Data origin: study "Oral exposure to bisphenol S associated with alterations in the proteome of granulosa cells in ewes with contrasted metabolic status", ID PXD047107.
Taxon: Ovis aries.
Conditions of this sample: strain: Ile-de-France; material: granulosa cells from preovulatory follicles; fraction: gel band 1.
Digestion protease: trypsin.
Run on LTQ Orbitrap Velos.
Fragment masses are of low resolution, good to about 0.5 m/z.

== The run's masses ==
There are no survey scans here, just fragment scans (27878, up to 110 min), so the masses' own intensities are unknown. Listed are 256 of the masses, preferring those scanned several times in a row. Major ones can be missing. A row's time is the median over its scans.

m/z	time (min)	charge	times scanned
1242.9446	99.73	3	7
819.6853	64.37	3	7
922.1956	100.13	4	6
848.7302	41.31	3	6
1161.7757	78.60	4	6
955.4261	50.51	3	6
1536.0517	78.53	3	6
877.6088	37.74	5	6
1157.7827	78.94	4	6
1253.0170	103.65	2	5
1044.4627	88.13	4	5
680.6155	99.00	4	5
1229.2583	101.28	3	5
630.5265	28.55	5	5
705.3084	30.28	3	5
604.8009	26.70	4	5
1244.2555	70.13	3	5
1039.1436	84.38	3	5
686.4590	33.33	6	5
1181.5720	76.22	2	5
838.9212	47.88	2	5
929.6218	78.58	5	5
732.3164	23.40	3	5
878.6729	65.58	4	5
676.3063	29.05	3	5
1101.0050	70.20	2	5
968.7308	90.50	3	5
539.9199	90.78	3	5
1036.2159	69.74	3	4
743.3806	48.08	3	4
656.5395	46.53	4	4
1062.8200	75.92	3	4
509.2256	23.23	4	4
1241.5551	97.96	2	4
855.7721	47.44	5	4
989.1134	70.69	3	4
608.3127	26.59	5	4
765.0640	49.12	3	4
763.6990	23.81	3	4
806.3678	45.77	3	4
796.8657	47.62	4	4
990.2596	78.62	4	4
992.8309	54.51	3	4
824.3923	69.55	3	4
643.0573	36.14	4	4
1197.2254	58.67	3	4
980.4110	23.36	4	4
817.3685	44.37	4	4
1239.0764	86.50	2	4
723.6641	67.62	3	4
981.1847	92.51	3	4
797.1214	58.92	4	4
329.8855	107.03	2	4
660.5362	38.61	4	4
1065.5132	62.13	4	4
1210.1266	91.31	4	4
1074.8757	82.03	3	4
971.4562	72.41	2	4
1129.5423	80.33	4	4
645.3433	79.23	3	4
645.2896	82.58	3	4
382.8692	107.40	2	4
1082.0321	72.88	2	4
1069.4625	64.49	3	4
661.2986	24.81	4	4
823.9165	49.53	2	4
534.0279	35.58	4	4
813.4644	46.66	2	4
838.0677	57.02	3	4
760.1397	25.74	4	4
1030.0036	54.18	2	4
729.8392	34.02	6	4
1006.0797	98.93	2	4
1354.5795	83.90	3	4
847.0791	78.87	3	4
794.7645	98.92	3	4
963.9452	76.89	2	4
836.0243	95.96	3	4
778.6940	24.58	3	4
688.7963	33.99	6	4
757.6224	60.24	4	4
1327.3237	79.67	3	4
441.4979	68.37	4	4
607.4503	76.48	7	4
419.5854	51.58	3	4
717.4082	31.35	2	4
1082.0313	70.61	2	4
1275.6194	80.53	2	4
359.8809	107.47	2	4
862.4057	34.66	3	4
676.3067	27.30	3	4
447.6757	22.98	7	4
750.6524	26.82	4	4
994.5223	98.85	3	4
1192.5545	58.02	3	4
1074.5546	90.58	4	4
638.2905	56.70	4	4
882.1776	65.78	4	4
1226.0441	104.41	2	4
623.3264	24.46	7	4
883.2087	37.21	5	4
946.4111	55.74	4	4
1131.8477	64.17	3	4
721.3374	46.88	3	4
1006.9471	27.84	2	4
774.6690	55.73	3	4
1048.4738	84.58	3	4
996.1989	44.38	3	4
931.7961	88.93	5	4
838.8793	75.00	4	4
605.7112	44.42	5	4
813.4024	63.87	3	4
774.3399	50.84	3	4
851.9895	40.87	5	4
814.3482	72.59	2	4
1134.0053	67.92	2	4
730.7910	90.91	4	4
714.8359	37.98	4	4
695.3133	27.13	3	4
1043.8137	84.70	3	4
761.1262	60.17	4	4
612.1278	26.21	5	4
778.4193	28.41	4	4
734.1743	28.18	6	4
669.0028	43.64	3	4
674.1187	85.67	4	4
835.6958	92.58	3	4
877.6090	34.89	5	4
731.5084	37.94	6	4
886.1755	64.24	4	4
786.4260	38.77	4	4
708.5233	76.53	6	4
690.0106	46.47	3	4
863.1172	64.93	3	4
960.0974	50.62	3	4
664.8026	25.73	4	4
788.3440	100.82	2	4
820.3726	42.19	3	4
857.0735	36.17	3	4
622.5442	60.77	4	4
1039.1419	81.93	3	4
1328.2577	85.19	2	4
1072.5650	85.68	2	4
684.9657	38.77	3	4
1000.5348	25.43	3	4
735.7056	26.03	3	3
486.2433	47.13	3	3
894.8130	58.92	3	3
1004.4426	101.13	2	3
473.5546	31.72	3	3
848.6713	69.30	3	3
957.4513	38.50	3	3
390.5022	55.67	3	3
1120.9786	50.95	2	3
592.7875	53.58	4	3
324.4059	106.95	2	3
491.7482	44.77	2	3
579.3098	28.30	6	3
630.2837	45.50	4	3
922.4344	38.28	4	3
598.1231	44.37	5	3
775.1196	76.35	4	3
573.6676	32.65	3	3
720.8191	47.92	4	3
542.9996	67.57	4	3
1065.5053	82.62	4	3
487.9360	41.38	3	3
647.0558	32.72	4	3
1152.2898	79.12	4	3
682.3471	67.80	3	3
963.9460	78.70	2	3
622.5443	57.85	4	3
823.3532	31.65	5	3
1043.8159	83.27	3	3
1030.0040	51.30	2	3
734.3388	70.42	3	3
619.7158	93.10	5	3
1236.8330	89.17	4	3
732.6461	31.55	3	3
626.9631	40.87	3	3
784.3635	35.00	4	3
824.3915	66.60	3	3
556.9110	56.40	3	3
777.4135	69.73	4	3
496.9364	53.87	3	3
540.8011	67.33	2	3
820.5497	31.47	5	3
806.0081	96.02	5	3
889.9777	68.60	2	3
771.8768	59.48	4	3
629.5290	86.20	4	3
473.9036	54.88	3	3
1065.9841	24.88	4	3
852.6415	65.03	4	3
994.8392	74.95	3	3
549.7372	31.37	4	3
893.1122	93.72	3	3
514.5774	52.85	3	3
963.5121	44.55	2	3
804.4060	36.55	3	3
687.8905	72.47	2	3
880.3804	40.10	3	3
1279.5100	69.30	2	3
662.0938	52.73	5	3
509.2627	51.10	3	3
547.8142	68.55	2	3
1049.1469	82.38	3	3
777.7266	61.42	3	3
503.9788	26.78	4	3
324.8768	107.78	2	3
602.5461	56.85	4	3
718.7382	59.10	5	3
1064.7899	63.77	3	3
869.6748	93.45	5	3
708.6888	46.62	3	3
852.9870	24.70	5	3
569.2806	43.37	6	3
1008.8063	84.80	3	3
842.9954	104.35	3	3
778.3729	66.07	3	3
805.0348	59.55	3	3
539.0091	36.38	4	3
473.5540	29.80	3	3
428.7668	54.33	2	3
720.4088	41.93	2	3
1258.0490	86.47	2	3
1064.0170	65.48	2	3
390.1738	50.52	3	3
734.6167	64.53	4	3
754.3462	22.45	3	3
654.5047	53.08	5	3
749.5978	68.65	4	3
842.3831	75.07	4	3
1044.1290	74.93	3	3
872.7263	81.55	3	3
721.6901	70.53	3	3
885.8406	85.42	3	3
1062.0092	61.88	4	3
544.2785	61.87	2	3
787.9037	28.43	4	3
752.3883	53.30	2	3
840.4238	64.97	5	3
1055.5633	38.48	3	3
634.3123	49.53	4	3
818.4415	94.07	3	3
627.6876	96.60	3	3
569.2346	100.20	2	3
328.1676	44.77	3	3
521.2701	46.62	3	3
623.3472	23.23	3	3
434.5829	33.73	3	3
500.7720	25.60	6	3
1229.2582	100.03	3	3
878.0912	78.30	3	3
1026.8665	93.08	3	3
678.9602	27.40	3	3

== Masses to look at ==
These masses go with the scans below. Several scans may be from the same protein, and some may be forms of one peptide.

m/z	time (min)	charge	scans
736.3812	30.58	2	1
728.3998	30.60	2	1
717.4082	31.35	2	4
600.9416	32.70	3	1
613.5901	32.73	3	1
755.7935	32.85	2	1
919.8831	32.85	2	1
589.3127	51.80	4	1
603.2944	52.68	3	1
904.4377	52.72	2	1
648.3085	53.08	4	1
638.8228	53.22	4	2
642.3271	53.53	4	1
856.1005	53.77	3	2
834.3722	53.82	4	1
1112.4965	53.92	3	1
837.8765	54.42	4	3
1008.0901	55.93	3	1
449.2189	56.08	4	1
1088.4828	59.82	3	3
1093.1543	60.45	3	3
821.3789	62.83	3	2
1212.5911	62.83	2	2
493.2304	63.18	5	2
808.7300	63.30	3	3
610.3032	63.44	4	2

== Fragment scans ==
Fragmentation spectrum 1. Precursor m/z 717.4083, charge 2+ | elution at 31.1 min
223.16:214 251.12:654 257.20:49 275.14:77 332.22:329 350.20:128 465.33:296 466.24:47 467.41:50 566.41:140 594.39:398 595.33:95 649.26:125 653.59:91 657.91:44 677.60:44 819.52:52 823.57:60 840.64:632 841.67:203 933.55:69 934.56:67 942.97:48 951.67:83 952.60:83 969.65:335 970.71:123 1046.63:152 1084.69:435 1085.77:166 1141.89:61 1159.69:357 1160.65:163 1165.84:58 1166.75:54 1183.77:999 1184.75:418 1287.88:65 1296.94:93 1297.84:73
Peak labels:
m/z 1183.77: y10
m/z 251.12: b2
m/z 840.64: y7
m/z 1084.69: y9
m/z 1184.75: y10 isotope
m/z 594.39: b5
m/z 1159.69: b10
m/z 969.65: y8
m/z 332.22: b3-H2O
m/z 465.33: b4
m/z 223.16: a2
m/z 841.67: y7 isotope
m/z 1085.77: y9 isotope
m/z 1160.65: b10 isotope
m/z 1046.63: b9
m/z 566.41: a5
m/z 350.20: b3
m/z 649.26: y11²⁺
m/z 970.71: y8 isotope
m/z 595.33: b5 isotope
m/z 1296.94: y11
m/z 952.60: y8-NH3
m/z 951.67: y8-H2O
m/z 1297.84: y11 isotope
m/z 933.55: b8
m/z 1287.88: b11
m/z 823.57: y7-NH3
m/z 1165.84: y10-H2O
m/z 819.52: b7
m/z 467.41: b8²⁺
m/z 257.20: y2-H2O
m/z 466.24: b4 isotope
Matches:
1. HLVDEPQNLIKK [0.99]
Source protein: Albumin (ALB, P14639)

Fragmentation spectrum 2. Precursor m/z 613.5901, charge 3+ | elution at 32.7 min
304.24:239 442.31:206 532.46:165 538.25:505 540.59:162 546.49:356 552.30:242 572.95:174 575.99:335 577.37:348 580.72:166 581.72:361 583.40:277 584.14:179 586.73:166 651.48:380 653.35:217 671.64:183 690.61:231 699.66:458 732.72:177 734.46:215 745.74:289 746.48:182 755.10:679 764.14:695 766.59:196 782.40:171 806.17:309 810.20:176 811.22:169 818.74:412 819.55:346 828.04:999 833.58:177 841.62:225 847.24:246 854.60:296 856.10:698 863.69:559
Peak labels:
m/z 828.04: y13²⁺
m/z 764.14: y12²⁺
m/z 863.69: y14²⁺
m/z 538.25: y4
m/z 699.66: y11²⁺
m/z 651.48: b11²⁺
m/z 575.99: y14³⁺
m/z 847.24: b14²⁺
m/z 653.35: y5
m/z 442.31: b4
m/z 782.40: y6
Matches:
1. LAKEYEATLEDC(cam)C(cam)AK, carrying a calcium ion in place of two protons (+37.947 Da) at an undetermined site [0.90]
Source protein: Albumin (ALB, P14639)

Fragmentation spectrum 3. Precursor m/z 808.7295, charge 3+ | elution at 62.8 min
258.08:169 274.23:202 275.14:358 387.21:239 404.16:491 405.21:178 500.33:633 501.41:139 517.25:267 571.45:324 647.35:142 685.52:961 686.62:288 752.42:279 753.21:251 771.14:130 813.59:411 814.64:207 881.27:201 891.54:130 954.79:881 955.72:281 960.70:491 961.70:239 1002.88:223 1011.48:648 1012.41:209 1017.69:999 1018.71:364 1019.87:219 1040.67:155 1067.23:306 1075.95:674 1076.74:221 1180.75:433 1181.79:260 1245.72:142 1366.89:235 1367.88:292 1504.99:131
Peak labels:
m/z 1017.69: y9
m/z 685.52: y6
m/z 954.79: y16²⁺
m/z 1075.95: y18²⁺ or b18²⁺
m/z 1011.48: y17²⁺
m/z 500.33: y4
m/z 960.70: y8
m/z 404.16: b3
m/z 1180.75: y10
m/z 813.59: y7
m/z 1018.71: y9 isotope
m/z 275.14: b2
m/z 571.45: y5
m/z 686.62: y6 isotope
m/z 752.42: y13²⁺
m/z 517.25: b4
m/z 1181.79: y10 isotope
m/z 387.21: b3-NH3 or y3
m/z 961.70: y8 isotope
m/z 1366.89: y12
m/z 814.64: y7 isotope
m/z 274.23: y2
m/z 881.27: y15²⁺
m/z 405.21: b3 isotope
m/z 258.08: b2-NH3
m/z 647.35: b5-NH3
m/z 501.41: y4 isotope
m/z 771.14: y19³⁺
Matches:
1. NC(cam)ELFEKHGEYGFQNALIVR [0.99]
Source protein: Albumin (ALB, P14639)

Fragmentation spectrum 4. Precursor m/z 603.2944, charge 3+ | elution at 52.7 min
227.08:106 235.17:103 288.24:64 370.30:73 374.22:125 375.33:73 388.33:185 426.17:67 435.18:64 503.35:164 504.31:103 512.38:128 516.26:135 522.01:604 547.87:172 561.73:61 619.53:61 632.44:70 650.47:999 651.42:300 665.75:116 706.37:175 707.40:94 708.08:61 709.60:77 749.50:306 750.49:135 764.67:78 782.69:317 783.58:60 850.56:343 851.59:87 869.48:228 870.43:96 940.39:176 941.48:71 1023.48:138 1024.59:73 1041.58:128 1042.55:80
Peak labels:
m/z 650.47: y5
m/z 522.01: y13³⁺
m/z 850.56: y7
m/z 782.69: y13²⁺
m/z 749.50: y6
m/z 651.42: y5 isotope
m/z 388.33: y3
m/z 940.39: b8-H2O
m/z 706.37: b6-H2O
m/z 503.35: y4
m/z 750.49: y6 isotope
m/z 665.75: y11²⁺
m/z 227.08: b2-H2O
m/z 707.40: b6-H2O isotope
m/z 851.59: y7 isotope
m/z 370.30: y3-H2O
m/z 941.48: b8-H2O isotope
m/z 632.44: y5-H2O
m/z 435.18: b7-H2O²⁺
Matches:
1. EDPHAC(pam)YATVFDKLK [0.70]
Source protein: Albumin (ALB, P14639), if the peptide is right

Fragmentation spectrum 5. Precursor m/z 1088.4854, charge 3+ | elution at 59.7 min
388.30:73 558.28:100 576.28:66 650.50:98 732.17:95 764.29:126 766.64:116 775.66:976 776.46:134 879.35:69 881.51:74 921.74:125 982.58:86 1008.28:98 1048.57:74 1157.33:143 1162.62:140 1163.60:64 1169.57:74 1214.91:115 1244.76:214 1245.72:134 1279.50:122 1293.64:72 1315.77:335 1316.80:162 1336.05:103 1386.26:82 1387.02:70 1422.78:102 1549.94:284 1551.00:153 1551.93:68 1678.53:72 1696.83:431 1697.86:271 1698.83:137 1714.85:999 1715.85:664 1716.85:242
Peak labels:
m/z 1714.85: b14
m/z 775.66: y13²⁺
m/z 1715.85: b14 isotope
m/z 1696.83: b14-H2O
m/z 1315.77: y11
m/z 1549.94: y13
m/z 1697.86: b14-H2O isotope
m/z 1244.76: y10
m/z 1316.80: y11 isotope
m/z 1551.00: y13 isotope
m/z 1157.33: y19²⁺
m/z 1245.72: y10 isotope
m/z 921.74: y8
m/z 1279.50: y21²⁺
m/z 766.64: y13-H2O²⁺
m/z 1214.91: y20²⁺
m/z 1336.05: y22²⁺
m/z 650.50: y5
m/z 1386.26: y23²⁺
m/z 388.30: y3
m/z 576.28: b5-H2O
Matches:
1. EYEATLEDC(cam)C(cam)AKEDPHAC(cam)YATVFDKLK [0.90]
Source protein: Albumin (ALB, P14639)

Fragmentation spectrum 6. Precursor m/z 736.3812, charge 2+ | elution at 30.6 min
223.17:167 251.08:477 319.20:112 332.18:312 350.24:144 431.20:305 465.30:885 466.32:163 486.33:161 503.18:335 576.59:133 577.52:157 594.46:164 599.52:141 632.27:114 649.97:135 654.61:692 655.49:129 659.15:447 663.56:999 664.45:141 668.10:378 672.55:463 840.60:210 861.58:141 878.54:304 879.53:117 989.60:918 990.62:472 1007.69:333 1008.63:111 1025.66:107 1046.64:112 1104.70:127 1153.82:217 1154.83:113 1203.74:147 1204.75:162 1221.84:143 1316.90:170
Against scan 1, this peptide measures about 37.95 Da heavier. Shared peaks include scan 1's b2, b3, b4 and y7. Moved by the same mass, divided by the ion's charge: scan 1's b5 to 632.27, b8²⁺ to 486.33, y8 to 1007.69, y10 to 1221.84, y11²⁺ to 668.10.
Peak labels:
m/z 663.56: b11²⁺
m/z 465.30: b4
m/z 251.08: b2
m/z 668.10: y11²⁺
m/z 1007.69: y8
m/z 332.18: b3-H2O
m/z 840.60: y7
m/z 223.17: a2
m/z 466.32: b4 isotope
m/z 486.33: b8²⁺
m/z 1203.74: y10-H2O
m/z 350.24: b3
m/z 1221.84: y10
m/z 599.52: b10²⁺
m/z 632.27: b5
m/z 1008.63: y8 isotope
Matches:
1. HLVDEPQNLIKK with a calcium ion in place of two protons (+37.947 Da) (unlocalised) [0.90]
Source protein: Albumin (ALB, P14639)

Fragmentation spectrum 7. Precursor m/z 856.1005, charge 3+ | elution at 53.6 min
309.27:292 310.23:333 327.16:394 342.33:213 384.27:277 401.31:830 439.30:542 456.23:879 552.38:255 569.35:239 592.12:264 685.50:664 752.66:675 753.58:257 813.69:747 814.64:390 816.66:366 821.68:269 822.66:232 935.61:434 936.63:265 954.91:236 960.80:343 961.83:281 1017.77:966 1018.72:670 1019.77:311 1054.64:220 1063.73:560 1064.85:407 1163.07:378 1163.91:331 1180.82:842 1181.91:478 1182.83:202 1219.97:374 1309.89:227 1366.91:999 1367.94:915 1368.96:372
Relative to scan 3, the neutral mass is about 142.11 Da heavier. The peaks in common include that scan's y6, y7, y8, y9, y10, y12, y13²⁺ and y16²⁺.
Peak labels:
m/z 1366.91: y12
m/z 1017.77: y9
m/z 1367.94: y12 isotope
m/z 1180.82: y10
m/z 813.69: y7
m/z 752.66: y13²⁺
m/z 1018.72: y9 isotope
m/z 685.50: y6
m/z 1063.73: b8
m/z 1181.91: y10 isotope
m/z 935.61: b7
m/z 1064.85: b8 isotope
m/z 814.64: y7 isotope
m/z 1163.07: y19²⁺
m/z 1219.97: y20²⁺
m/z 816.66: y14²⁺
m/z 960.80: y8
m/z 936.63: b7 isotope
m/z 592.12: b9-H2O²⁺
m/z 954.91: y16²⁺
m/z 1309.89: y11
Matches:
1. KNC(pam)ELFEKHGEYGFQNALIVR [0.70]
Source protein: Albumin (ALB, P14639), if the peptide is right

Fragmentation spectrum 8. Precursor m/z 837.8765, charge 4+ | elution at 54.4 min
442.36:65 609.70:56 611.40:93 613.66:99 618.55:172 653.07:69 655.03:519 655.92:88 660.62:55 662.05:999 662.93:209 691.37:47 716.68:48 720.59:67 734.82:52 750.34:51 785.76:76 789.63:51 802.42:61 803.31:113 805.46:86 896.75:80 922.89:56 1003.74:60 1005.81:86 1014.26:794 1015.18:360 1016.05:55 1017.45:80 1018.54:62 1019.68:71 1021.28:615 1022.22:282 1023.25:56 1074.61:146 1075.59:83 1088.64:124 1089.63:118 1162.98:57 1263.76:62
Peak labels:
m/z 662.05: y11²⁺
m/z 1014.26: b17²⁺
m/z 1088.64: y9
m/z 613.66: y10²⁺
m/z 805.46: b7
m/z 1017.45: y8
m/z 1019.68: b9
m/z 442.36: b4
m/z 1018.54: y8 isotope
m/z 1263.76: b11
Matches:
1. LAKEYEATLEDC(cam)C(cam)AKEDPHAC(pam)YATVFDK [0.35]
Source protein: Albumin (ALB, P14639), if the peptide is right

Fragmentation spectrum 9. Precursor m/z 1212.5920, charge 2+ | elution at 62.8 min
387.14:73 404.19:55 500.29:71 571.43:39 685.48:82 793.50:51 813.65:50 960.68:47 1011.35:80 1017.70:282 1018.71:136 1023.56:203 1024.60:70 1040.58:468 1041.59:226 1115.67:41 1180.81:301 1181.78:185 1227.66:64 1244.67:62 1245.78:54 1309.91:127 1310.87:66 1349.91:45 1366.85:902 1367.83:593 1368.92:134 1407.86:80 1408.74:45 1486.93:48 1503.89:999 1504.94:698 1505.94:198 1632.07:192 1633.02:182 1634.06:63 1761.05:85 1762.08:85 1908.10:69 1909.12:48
Same neutral mass as scan 3, at another charge and at about the same time. Shared peaks include scan 3's y5, y6, y7, y8, y9, y10, y12 and y17²⁺.
Peak labels:
m/z 1503.89: y13
m/z 1366.85: y12
m/z 1504.94: y13 isotope
m/z 1367.83: y12 isotope
m/z 1040.58: b8-H2O
m/z 1180.81: y10
m/z 1017.70: y9
m/z 1632.07: y14
m/z 1181.78: y10 isotope
m/z 1633.02: y14 isotope
m/z 1018.71: y9 isotope
m/z 1309.91: y11
m/z 1762.08: y15 isotope
m/z 1761.05: y15
m/z 685.48: y6
m/z 1011.35: y17²⁺
m/z 1407.86: b11
m/z 387.14: b3-NH3
m/z 1908.10: y16
m/z 1310.87: y11 isotope
m/z 1227.66: b10-NH3
m/z 1244.67: b10
m/z 404.19: b3
m/z 1245.78: b10 isotope
m/z 793.50: b6
m/z 813.65: y7
m/z 1486.93: y13-NH3
m/z 1909.12: y16 isotope
m/z 960.68: y8
m/z 1349.91: y12-NH3
m/z 1408.74: b11 isotope
m/z 1115.67: b9
m/z 571.43: y5
Matches:
1. NC(cam)ELFEKHGEYGFQNALIVR [0.99]
Source protein: Albumin (ALB, P14639)

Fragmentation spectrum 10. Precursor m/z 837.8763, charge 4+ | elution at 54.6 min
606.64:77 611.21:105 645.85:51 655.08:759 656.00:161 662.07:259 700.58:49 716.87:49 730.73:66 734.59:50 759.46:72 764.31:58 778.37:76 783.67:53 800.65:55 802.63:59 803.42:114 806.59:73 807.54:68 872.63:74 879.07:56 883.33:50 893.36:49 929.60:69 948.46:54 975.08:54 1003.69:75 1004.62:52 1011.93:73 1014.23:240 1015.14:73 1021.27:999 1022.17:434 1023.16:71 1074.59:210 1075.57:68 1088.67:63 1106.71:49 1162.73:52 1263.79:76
Peak labels: -
Matches: unassigned

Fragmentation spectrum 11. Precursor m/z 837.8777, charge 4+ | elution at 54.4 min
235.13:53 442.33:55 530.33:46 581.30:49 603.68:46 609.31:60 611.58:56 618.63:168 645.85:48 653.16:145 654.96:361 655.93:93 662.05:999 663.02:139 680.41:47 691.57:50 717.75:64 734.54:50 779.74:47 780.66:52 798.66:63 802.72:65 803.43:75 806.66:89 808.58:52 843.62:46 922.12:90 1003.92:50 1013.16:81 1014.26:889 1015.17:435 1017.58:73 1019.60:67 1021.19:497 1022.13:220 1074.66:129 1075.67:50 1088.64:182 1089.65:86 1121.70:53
Peak labels:
m/z 662.05: y11²⁺
m/z 1014.26: b17²⁺
m/z 1088.64: y9
m/z 1089.65: y9 isotope
m/z 1013.16: y25³⁺
m/z 1017.58: y8
m/z 1019.60: b9
m/z 609.31: y5
m/z 442.33: b4
m/z 680.41: y6
m/z 843.62: y7
Matches:
1. LAKEYEATLEDC(cam)C(cam)AKEDPHAC(pam)YATVFDK [0.40]
Source protein: Albumin (ALB, P14639), if the peptide is right

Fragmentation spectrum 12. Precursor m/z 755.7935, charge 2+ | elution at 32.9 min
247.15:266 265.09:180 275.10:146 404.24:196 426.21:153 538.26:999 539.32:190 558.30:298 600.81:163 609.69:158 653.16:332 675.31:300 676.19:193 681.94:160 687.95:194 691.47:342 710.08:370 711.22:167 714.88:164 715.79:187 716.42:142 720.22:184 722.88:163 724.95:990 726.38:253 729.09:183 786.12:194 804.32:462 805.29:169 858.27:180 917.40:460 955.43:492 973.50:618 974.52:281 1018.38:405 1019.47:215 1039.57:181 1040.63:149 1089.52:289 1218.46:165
Peak labels: -
Matches: no peptide assigned

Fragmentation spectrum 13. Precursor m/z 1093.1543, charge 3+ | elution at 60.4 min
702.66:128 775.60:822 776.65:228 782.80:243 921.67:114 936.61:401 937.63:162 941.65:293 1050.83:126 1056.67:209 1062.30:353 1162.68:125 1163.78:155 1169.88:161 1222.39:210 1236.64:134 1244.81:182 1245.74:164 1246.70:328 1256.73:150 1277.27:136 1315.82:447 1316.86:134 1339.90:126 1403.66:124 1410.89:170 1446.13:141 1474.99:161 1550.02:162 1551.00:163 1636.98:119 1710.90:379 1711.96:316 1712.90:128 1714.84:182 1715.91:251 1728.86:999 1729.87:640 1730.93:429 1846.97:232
Peak labels:
m/z 1728.86: b14
m/z 775.60: y13²⁺
m/z 1729.87: b14 isotope
m/z 1315.82: y11
m/z 1710.90: b14-H2O
m/z 1711.96: b14-H2O isotope
m/z 1244.81: y10
m/z 1245.74: y10 isotope
m/z 1551.00: y13 isotope
m/z 1550.02: y13
m/z 1277.27: y21-H2O²⁺
m/z 1316.86: y11 isotope
m/z 921.67: y8
Matches:
1. EYEATLEDC(pam)C(cam)AKEDPHAC(cam)YATVFDKLK [0.35]
Source protein: Albumin (ALB, P14639), if the peptide is right

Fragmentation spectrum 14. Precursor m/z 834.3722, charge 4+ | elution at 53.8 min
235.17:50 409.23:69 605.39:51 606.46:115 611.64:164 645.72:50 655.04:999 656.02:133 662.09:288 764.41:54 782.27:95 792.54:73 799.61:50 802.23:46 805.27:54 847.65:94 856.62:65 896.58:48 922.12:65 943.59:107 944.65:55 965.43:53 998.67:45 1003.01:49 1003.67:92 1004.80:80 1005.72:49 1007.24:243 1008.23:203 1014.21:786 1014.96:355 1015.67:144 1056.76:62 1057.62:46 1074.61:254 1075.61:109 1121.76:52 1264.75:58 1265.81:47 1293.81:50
Peak labels:
m/z 655.04: y11²⁺
m/z 1014.21: b17²⁺
m/z 1074.61: y9
m/z 606.46: y10²⁺
m/z 1075.61: y9 isotope
m/z 1003.67: y8
m/z 792.54: b13²⁺
m/z 409.23: y3
m/z 965.43: y24³⁺
m/z 605.39: b5
Matches:
1. LAKEYEATLEDC(cam)C(cam)AKEDPHAC(cam)YATVFDK [0.90]
Source protein: Albumin (ALB, P14639)

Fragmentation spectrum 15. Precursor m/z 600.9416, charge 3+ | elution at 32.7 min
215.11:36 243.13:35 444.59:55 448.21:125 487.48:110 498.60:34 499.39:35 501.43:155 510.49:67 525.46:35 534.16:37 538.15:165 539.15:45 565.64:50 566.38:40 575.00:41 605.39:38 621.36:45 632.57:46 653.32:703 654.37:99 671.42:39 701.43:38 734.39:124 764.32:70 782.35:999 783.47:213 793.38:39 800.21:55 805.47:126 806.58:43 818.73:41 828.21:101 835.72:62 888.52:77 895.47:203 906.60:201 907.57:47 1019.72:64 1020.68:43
Compared with scan 2, the neutral mass is about 37.95 Da lighter. The peaks in common include that scan's y4, y5 and y6. Shifted by that mass, divided by the ion's charge: scan 2's b11²⁺ to 632.57, b14²⁺ to 828.21.
Peak labels:
m/z 782.35: y6
m/z 653.32: y5
m/z 783.47: y6 isotope
m/z 895.47: y7
m/z 906.60: b8
m/z 538.15: y4
m/z 501.43: b9-H2O²⁺
m/z 805.47: b7
m/z 448.21: y7²⁺
m/z 734.39: b6
m/z 828.21: b14²⁺
m/z 654.37: y5 isotope
m/z 888.52: b8-H2O
m/z 764.32: y6-H2O
m/z 510.49: b9²⁺
m/z 1019.72: b9
m/z 907.57: b8 isotope
m/z 632.57: b11²⁺
m/z 539.15: y4 isotope
m/z 806.58: b7 isotope
m/z 1020.68: b9 isotope
m/z 575.00: b10²⁺
m/z 671.42: y11-H2O²⁺
m/z 605.39: b5
Matches:
1. LAKEYEATLEDC(cam)C(cam)AK [0.99]
Source protein: Albumin (ALB, P14639)

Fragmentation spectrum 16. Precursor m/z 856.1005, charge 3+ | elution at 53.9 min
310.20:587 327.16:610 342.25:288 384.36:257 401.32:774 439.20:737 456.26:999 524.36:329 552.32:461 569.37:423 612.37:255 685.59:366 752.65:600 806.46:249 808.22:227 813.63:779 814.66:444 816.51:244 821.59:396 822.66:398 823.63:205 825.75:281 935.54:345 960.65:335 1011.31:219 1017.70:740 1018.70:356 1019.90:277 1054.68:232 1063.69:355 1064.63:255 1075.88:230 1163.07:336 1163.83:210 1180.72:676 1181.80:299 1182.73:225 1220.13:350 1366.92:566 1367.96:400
Against scan 9, the neutral mass is about 142.11 Da heavier. Recurring here: that scan's y6, y7, y8, y9, y10, y12 and y17²⁺. Shifted by that mass: that scan's b6 to 935.54 (b7 here).
Peak labels:
m/z 813.63: y7
m/z 1017.70: y9
m/z 1180.72: y10
m/z 752.65: y13²⁺
m/z 1366.92: y12
m/z 814.66: y7 isotope
m/z 1367.96: y12 isotope
m/z 685.59: y6
m/z 1018.70: y9 isotope
m/z 1063.69: b8
m/z 935.54: b7
m/z 1163.07: y19²⁺
m/z 960.65: y8
m/z 1181.80: y10 isotope
m/z 1064.63: b8 isotope
m/z 806.46: b6
m/z 816.51: y14²⁺
m/z 1075.88: y18²⁺
m/z 1011.31: y17²⁺
Matches:
1. KNC(pam)ELFEKHGEYGFQNALIVR [0.85]
Source protein: Albumin (ALB, P14639)

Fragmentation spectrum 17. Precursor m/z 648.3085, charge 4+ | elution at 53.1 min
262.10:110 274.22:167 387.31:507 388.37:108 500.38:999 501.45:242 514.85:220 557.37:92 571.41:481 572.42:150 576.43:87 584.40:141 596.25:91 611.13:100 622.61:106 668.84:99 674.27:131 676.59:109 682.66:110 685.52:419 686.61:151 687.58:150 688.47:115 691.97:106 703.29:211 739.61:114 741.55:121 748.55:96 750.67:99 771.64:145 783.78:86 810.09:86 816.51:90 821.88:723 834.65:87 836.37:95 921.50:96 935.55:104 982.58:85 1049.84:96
Against scan 3, this peptide measures about 166.04 Da heavier. The peaks in common include scan 3's y2, y4, y5 and y6.
Peak labels:
m/z 500.38: y4
m/z 387.31: y3
m/z 571.41: y5
m/z 685.52: y6
m/z 501.45: y4 isotope
m/z 514.85: y13³⁺
m/z 274.22: y2
m/z 686.61: y6 isotope
m/z 572.42: y5 isotope
m/z 771.64: y13²⁺
m/z 674.27: y11²⁺ or b16³⁺
m/z 388.37: y3 isotope
m/z 622.61: b10²⁺
m/z 921.50: b7
m/z 557.37: y14³⁺
Matches:
1. KNC(cam)ELFEKHGEYGFQNALIVR with a calcium ion in place of two protons (+37.947 Da); the site is not settled [0.90]
Source protein: Albumin (ALB, P14639)

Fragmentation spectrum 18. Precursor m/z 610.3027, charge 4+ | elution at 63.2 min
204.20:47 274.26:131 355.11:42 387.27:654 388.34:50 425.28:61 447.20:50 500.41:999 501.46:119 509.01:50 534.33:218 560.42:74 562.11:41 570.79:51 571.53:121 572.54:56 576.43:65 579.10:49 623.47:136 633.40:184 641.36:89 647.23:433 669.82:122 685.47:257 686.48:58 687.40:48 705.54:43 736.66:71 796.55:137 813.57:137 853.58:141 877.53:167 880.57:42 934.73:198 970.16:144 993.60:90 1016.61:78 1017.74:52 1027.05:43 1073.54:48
Peak labels:
m/z 500.41: y4
m/z 387.27: y3
m/z 647.23: b16³⁺ or b5-NH3
m/z 685.47: y6
m/z 934.73: b15²⁺
m/z 877.53: b14²⁺
m/z 970.16: b16²⁺
m/z 813.57: y7
m/z 796.55: y7-NH3
m/z 623.47: b15³⁺
m/z 274.26: y2
m/z 571.53: y5
m/z 501.46: y4 isotope
m/z 686.48: y6 isotope
m/z 572.54: y5 isotope
m/z 388.34: y3 isotope
Matches:
1. NC(cam)ELFEKHGE(me)YGFQNALIVR [0.10]
2. NC(cam)ELFE(me)KHGEYGFQNALIVR [0.10]
3. NC(cam)ELFEK(me)HGEYGFQNALIVR [0.10]
4. NC(cam)E(me)LFEKHGEYGFQNALIVR [0.05]
Source protein: Albumin (ALB, P14639), if the peptide is right

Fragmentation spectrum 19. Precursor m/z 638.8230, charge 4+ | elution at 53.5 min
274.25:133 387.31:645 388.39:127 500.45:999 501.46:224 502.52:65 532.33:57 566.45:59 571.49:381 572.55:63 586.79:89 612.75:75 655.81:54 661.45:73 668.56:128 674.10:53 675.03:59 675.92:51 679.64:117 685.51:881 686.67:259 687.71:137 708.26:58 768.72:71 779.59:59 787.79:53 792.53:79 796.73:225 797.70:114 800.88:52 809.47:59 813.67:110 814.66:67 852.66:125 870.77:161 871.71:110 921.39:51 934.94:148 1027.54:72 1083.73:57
Against scan 16, the neutral mass is about 14.02 Da lighter. Shared peaks include that scan's y6 and y7. Moved by the same mass: that scan's b6 to 792.53, b7 to 921.39.
Peak labels:
m/z 500.45: y4
m/z 685.51: y6
m/z 387.31: y3
m/z 571.49: y5
m/z 686.67: y6 isotope
m/z 501.46: y4 isotope
m/z 870.77: b14²⁺
m/z 274.25: y2
m/z 668.56: y6-NH3 or y17-H2O³⁺
m/z 388.39: y3 isotope
m/z 813.67: y7
m/z 792.53: b6
m/z 768.72: b12²⁺
m/z 814.66: y7 isotope
m/z 572.55: y5 isotope
m/z 1083.73: b18²⁺
m/z 532.33: b4
m/z 921.39: b7
Matches:
1. KNC(cam)ELFEKHGEYGFQNALIVR [0.99]
Source protein: Albumin (ALB, P14639)

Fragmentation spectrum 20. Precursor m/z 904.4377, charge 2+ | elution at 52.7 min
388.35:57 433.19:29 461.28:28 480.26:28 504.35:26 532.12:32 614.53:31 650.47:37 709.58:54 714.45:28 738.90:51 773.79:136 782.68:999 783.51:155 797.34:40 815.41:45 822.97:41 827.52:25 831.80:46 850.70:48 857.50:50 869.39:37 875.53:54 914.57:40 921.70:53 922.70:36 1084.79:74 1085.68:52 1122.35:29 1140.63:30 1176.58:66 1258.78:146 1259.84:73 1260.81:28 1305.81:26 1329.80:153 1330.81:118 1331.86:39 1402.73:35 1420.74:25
Compared with scan 5, this peptide measures about 1455.57 Da lighter. Recurring here: scan 5's y3, y5 and y8.
Peak labels:
m/z 782.68: y13²⁺
m/z 1329.80: y11
m/z 1258.78: y10
m/z 773.79: y13-H2O²⁺
m/z 1330.81: y11 isotope
m/z 1084.79: y9
m/z 1259.84: y10 isotope
m/z 388.35: y3
m/z 921.70: y8
m/z 1085.68: y9 isotope
m/z 850.70: y7
m/z 869.39: b7-H2O
m/z 650.47: y5
m/z 922.70: y8 isotope
m/z 1402.73: b12-H2O
m/z 1140.63: b10-H2O
m/z 461.28: b4-H2O
m/z 1305.81: b11
m/z 1420.74: b12
Matches:
1. EDPHAC(pam)YATVFDKLK [0.90]
Source protein: Albumin (ALB, P14639)

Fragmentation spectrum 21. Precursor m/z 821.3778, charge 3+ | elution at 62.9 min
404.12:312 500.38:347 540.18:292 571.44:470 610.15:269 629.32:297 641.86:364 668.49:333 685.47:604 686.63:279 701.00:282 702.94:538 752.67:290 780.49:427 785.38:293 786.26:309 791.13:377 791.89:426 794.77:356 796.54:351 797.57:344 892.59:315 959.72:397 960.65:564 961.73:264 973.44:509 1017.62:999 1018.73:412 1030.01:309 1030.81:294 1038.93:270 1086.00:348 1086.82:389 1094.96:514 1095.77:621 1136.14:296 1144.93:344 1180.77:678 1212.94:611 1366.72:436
Against scan 9, this peptide measures about 37.94 Da heavier. The peaks in common include that scan's b3, y5, y6, y8, y9, y10 and y12. Shifted by that mass, divided by the ion's charge: that scan's y17²⁺ to 1030.01.
Peak labels:
m/z 1017.62: y9
m/z 1180.77: y10
m/z 685.47: y6
m/z 960.65: y8
m/z 1094.96: b18²⁺ or y18²⁺
m/z 973.44: y16²⁺
m/z 571.44: y5
m/z 1366.72: y12
m/z 1018.73: y9 isotope
m/z 641.86: b10²⁺
m/z 500.38: y4
m/z 1144.93: b19²⁺
m/z 404.12: b3
m/z 1030.01: y17²⁺
m/z 752.67: y13²⁺
m/z 686.63: y6 isotope
m/z 1038.93: b17²⁺
m/z 961.73: y8 isotope
Matches:
1. NC(cam)ELFEKHGEYGFQNALIVR and a calcium ion in place of two protons (+37.947 Da), position not fixed by the fragments [0.90]
Source protein: Albumin (ALB, P14639)

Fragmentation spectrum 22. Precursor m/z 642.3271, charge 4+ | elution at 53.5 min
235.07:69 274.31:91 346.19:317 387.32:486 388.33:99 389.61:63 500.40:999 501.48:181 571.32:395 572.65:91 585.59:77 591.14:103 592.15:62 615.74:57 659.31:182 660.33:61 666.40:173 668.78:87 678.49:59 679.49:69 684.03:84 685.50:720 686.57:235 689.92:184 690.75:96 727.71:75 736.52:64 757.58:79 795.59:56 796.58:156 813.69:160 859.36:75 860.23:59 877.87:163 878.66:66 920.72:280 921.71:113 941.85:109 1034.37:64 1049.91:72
Peak labels: -
Matches: no confident match

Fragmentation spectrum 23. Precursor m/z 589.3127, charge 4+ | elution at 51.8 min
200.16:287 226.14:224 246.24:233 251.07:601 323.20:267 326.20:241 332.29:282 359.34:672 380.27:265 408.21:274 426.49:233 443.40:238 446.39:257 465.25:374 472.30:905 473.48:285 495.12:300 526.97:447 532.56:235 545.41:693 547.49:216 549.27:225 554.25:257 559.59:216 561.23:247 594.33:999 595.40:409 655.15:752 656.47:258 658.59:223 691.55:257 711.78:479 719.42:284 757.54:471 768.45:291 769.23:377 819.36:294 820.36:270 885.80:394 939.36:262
Against scan 1, this peptide measures about 920.42 Da heavier. Recurring here: that scan's b2, b4, b5 and b7.
Peak labels:
m/z 594.33: b5
m/z 655.15: y10²⁺
m/z 251.07: b2
m/z 711.78: y11²⁺
m/z 595.40: b5 isotope
m/z 465.25: b4
m/z 819.36: b7
m/z 768.45: y12²⁺
m/z 939.36: y7
Matches:
1. HLVDEPQNLIKKNC(cam)ELFEK [0.90]
Source protein: Albumin (ALB, P14639)

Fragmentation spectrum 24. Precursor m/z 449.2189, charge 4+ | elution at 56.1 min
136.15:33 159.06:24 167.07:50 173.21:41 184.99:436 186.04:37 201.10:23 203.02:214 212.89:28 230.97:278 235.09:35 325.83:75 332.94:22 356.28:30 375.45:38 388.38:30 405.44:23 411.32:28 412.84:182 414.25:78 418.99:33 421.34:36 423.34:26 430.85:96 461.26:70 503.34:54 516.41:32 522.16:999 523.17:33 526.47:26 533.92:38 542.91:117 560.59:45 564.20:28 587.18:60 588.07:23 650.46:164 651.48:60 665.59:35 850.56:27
Compared with scan 20, the neutral mass is about 14.01 Da lighter. Shared peaks include scan 20's y3, y5 and y7.
Peak labels:
m/z 522.16: a5
m/z 650.46: y5
m/z 542.91: y9²⁺
m/z 651.48: y5 isotope
m/z 503.34: y4
m/z 136.15: Y immonium
m/z 388.38: y3
m/z 850.56: y7
Matches:
1. EDPHAC(cam)YATVFDKLK [0.99]
Source protein: Albumin (ALB, P14639)

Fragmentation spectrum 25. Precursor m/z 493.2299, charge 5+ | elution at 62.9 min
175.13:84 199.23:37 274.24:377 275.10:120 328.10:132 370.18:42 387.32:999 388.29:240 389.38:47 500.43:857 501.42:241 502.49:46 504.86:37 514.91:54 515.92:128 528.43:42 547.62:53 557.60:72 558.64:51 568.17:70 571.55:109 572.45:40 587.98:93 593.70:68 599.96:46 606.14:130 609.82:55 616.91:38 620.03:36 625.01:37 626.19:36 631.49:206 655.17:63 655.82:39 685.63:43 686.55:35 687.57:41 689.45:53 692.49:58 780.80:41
Peak labels: -
Matches: no confident match

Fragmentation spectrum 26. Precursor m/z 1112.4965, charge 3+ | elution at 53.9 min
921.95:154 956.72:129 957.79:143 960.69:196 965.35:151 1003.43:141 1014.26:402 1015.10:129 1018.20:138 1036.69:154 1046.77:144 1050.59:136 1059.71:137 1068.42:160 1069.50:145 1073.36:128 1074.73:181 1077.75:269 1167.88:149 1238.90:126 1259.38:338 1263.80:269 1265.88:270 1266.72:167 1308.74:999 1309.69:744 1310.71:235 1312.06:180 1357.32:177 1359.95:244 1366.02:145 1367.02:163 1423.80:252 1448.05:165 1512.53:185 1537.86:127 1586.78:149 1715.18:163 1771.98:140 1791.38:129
Peak labels:
m/z 1308.74: y11
m/z 1309.69: y11 isotope
m/z 1014.26: b17²⁺
m/z 1265.88: y21²⁺
m/z 1263.80: b11
m/z 1423.80: y12 or b12
m/z 1074.73: y9
m/z 1036.69: y17²⁺
m/z 965.35: y24³⁺
m/z 1366.02: y23²⁺
m/z 956.72: y16²⁺ or b16²⁺
Matches:
1. LAKEYEATLEDC(cam)C(cam)AKEDPHAC(cam)YATVFDK selected as M+1 [0.90]
Source protein: Albumin (ALB, P14639)

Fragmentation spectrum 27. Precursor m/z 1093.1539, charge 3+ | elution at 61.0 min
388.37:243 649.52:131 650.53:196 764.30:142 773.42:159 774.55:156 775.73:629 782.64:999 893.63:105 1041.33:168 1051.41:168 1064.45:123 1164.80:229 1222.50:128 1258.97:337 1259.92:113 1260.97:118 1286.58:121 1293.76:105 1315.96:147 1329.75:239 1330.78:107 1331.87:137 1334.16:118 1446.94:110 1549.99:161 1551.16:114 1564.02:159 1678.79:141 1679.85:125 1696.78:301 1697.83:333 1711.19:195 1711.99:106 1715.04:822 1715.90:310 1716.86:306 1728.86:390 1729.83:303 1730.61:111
Peak labels:
m/z 782.64: y13²⁺
m/z 1715.04: b14
m/z 1258.97: y10
m/z 1697.83: b14-H2O isotope
m/z 1715.90: b14 isotope
m/z 1696.78: b14-H2O
m/z 388.37: y3
m/z 1329.75: y11
m/z 650.53: y5
m/z 1564.02: y13
m/z 1678.79: y14
m/z 1679.85: y14 isotope
m/z 1259.92: y10 isotope
m/z 1330.78: y11 isotope
Matches:
1. EYEATLEDC(cam)C(cam)AKEDPHAC(pam)YATVFDKLK [0.35]
Source protein: Albumin (ALB, P14639), if the peptide is right

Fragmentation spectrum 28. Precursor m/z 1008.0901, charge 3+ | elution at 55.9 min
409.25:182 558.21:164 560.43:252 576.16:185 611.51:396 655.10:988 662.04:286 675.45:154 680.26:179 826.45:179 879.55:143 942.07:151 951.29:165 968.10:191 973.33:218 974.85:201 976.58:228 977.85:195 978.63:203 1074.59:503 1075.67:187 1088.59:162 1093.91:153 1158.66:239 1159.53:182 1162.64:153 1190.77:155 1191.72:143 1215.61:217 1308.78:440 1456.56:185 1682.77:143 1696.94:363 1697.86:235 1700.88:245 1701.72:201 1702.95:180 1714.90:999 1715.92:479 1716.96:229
Against scan 5, the neutral mass is about 241.19 Da lighter. The peaks in common include that scan's b14. Shifted by that mass, divided by the ion's charge: scan 5's y5 to 409.25 (y3 here), y8 to 680.26 (y6 here), y11 to 1074.59 (y9 here), y13 to 1308.78 (y11 here), y13²⁺ to 655.10 (y11²⁺ here).
Peak labels:
m/z 1714.90: b14
m/z 655.10: y11²⁺
m/z 1074.59: y9
m/z 1715.92: b14 isotope
m/z 1308.78: y11
m/z 1158.66: y19²⁺
m/z 974.85: b16²⁺
m/z 1075.67: y9 isotope
m/z 409.25: y3
m/z 826.45: y7-NH3
m/z 680.26: y6
m/z 951.29: b8
m/z 1093.91: y18²⁺
Matches:
1. EYEATLEDC(cam)C(cam)AKEDPHAC(cam)YATVFDK [0.90]
Source protein: Albumin (ALB, P14639)

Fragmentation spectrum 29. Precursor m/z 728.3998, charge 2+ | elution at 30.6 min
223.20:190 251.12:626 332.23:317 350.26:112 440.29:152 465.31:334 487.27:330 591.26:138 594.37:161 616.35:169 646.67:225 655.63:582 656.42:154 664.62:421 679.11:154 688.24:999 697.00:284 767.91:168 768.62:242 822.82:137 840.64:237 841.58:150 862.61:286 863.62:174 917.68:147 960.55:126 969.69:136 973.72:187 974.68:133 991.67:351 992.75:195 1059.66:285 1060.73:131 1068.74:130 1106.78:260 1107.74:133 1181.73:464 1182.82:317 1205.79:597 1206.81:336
Against scan 1, the neutral mass is about 21.98 Da heavier. Shared peaks include that scan's b2, b3, b4 and y7. Shifted by that mass: scan 1's b5 to 616.35, b9 to 1068.74, b10 to 1181.73, y8 to 991.67, y9 to 1106.78.
Peak labels:
m/z 251.12: b2
m/z 1205.79: y10
m/z 655.63: b11²⁺
m/z 1181.73: b10
m/z 991.67: y8
m/z 1206.81: y10 isotope
m/z 465.31: b4
m/z 332.23: b3-H2O
m/z 1182.82: b10 isotope
m/z 1106.78: y9
m/z 840.64: y7
m/z 992.75: y8 isotope
m/z 223.20: a2
m/z 973.72: y8-H2O
m/z 616.35: b5
m/z 841.58: y7 isotope
m/z 1107.74: y9 isotope
m/z 1068.74: b9
m/z 350.26: b3
Matches:
1. HLVDEPQNLIKK plus a sodium ion in place of a proton (+21.982 Da), site not determined [0.90]
Source protein: Albumin (ALB, P14639)

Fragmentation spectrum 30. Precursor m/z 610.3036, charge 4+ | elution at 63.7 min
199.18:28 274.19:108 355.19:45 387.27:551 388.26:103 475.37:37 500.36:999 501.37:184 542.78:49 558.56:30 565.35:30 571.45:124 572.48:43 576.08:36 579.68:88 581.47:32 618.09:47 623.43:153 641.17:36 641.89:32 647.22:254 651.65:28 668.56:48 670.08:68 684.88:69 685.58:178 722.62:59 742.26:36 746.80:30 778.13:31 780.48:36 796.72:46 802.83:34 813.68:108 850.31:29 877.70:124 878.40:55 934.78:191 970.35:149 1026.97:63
Peak labels:
m/z 500.36: y4
m/z 387.27: y3
m/z 647.22: b16³⁺ or b5-NH3
m/z 934.78: b15²⁺
m/z 501.37: y4 isotope
m/z 685.58: y6
m/z 623.43: b15³⁺
m/z 970.35: b16²⁺
m/z 571.45: y5
m/z 877.70: b14²⁺
m/z 274.19: y2
m/z 813.68: b13²⁺ or y7
m/z 388.26: y3 isotope
m/z 572.48: y5 isotope
m/z 565.35: b9²⁺
Matches:
1. NC(cam)ELFE(me)KHGEYGFQNALIVR [0.15]
2. NC(cam)ELFEK(me)HGEYGFQNALIVR [0.10]
3. NC(cam)E(me)LFEKHGEYGFQNALIVR [0.05]
4. NC(cam)ELFEKHGE(me)YGFQNALIVR [0.05]
Source protein: Albumin (ALB, P14639), if the peptide is right

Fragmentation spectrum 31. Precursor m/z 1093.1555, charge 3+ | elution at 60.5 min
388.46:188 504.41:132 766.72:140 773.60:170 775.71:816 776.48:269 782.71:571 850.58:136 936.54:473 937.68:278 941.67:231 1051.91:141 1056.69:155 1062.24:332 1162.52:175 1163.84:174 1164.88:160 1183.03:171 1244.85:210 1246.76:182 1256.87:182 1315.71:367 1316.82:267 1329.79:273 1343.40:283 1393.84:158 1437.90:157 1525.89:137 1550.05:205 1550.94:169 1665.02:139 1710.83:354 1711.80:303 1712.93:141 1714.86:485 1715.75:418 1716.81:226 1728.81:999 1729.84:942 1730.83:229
Peak labels: -
Matches: not identified

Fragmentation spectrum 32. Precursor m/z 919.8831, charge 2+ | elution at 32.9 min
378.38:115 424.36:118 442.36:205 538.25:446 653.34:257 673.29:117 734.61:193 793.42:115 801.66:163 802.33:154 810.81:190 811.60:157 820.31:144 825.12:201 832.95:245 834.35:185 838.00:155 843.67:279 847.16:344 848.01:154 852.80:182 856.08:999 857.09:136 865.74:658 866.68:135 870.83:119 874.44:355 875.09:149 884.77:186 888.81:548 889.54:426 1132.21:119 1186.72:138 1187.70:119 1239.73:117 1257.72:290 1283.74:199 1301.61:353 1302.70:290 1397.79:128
Same neutral mass as scan 2, in a different charge state and at about the same time. A modification may sit on another residue here, which would move the fragments between the two sites. The peaks in common include scan 2's b4, b14²⁺, y4 and y5.
Peak labels:
m/z 538.25: y4
m/z 889.54: b8-NH3
m/z 1301.61: b11
m/z 847.16: b14²⁺
m/z 1302.70: b11 isotope
m/z 653.34: y5
m/z 442.36: b4
m/z 802.33: y6-H2O
m/z 820.31: y6
m/z 1186.72: b10
m/z 1187.70: b10 isotope
m/z 424.36: b4-H2O
m/z 378.38: y3
Matches:
1. LAKEYEATLEDC(cam)C(cam)AK + a calcium ion in place of two protons (+37.947 Da) (site open) [0.90]
Source protein: Albumin (ALB, P14639)

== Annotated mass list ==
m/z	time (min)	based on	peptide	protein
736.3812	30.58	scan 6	HLVDEPQNLIKK with a calcium ion in place of two protons (+37.947 Da) (unlocalised)	ALB
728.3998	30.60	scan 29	HLVDEPQNLIKK with a sodium ion in place of a proton (+21.982 Da) (unlocalised)	ALB
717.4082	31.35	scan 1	HLVDEPQNLIKK	ALB
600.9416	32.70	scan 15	LAKEYEATLEDC(cam)C(cam)AK	ALB
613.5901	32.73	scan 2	LAKEYEATLEDC(cam)C(cam)AK + a calcium ion in place of two protons (+37.947 Da) (site open)	ALB
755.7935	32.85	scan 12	unassigned	-
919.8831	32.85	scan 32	LAKEYEATLEDC(cam)C(cam)AK plus a calcium ion in place of two protons (+37.947 Da), site not determined	ALB
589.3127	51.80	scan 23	HLVDEPQNLIKKNC(cam)ELFEK	ALB
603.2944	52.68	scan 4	EDPHAC(pam)YATVFDKLK (uncertain)	ALB, if the peptide is right
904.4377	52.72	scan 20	EDPHAC(pam)YATVFDKLK	ALB
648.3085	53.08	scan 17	KNC(cam)ELFEKHGEYGFQNALIVR, carrying a calcium ion in place of two protons (+37.947 Da) at an undetermined site	ALB
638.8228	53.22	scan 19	KNC(cam)ELFEKHGEYGFQNALIVR	ALB
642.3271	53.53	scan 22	unassigned	-
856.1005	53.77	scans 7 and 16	KNC(pam)ELFEKHGEYGFQNALIVR	ALB
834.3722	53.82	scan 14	LAKEYEATLEDC(cam)C(cam)AKEDPHAC(cam)YATVFDK	ALB
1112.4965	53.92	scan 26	LAKEYEATLEDC(cam)C(cam)AKEDPHAC(cam)YATVFDK selected as M+1	ALB
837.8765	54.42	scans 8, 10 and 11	LAKEYEATLEDC(cam)C(cam)AKEDPHAC(pam)YATVFDK (only a guess)	ALB, if the peptide is right
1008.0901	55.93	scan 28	EYEATLEDC(cam)C(cam)AKEDPHAC(cam)YATVFDK	ALB
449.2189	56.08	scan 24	EDPHAC(cam)YATVFDKLK	ALB
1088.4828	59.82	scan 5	EYEATLEDC(cam)C(cam)AKEDPHAC(cam)YATVFDKLK	ALB
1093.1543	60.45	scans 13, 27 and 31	EYEATLEDC(pam)C(cam)AKEDPHAC(cam)YATVFDKLK (only a guess)	ALB, if the peptide is right
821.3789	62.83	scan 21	NC(cam)ELFEKHGEYGFQNALIVR with a calcium ion in place of two protons (+37.947 Da); the site is not settled	ALB
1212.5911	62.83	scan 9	NC(cam)ELFEKHGEYGFQNALIVR	ALB
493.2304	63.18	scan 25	unassigned	-
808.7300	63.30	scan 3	NC(cam)ELFEKHGEYGFQNALIVR	ALB
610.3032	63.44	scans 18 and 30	NC(cam)ELFE(me)KHGEYGFQNALIVR (only a guess)	ALB, if the peptide is right

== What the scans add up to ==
- Scans 1, 2, 3, 5, 6, 9, 14, 15, 16, 17, 19, 20, 21, 23, 24, 26, 28, 29 and 32: 9 peptides of Albumin (ALB, P14639). These scans cover residues 372-433 of its 607 residues. Scans 4, 7, 8, 11, 13, 18, 27 and 30 may belong here too.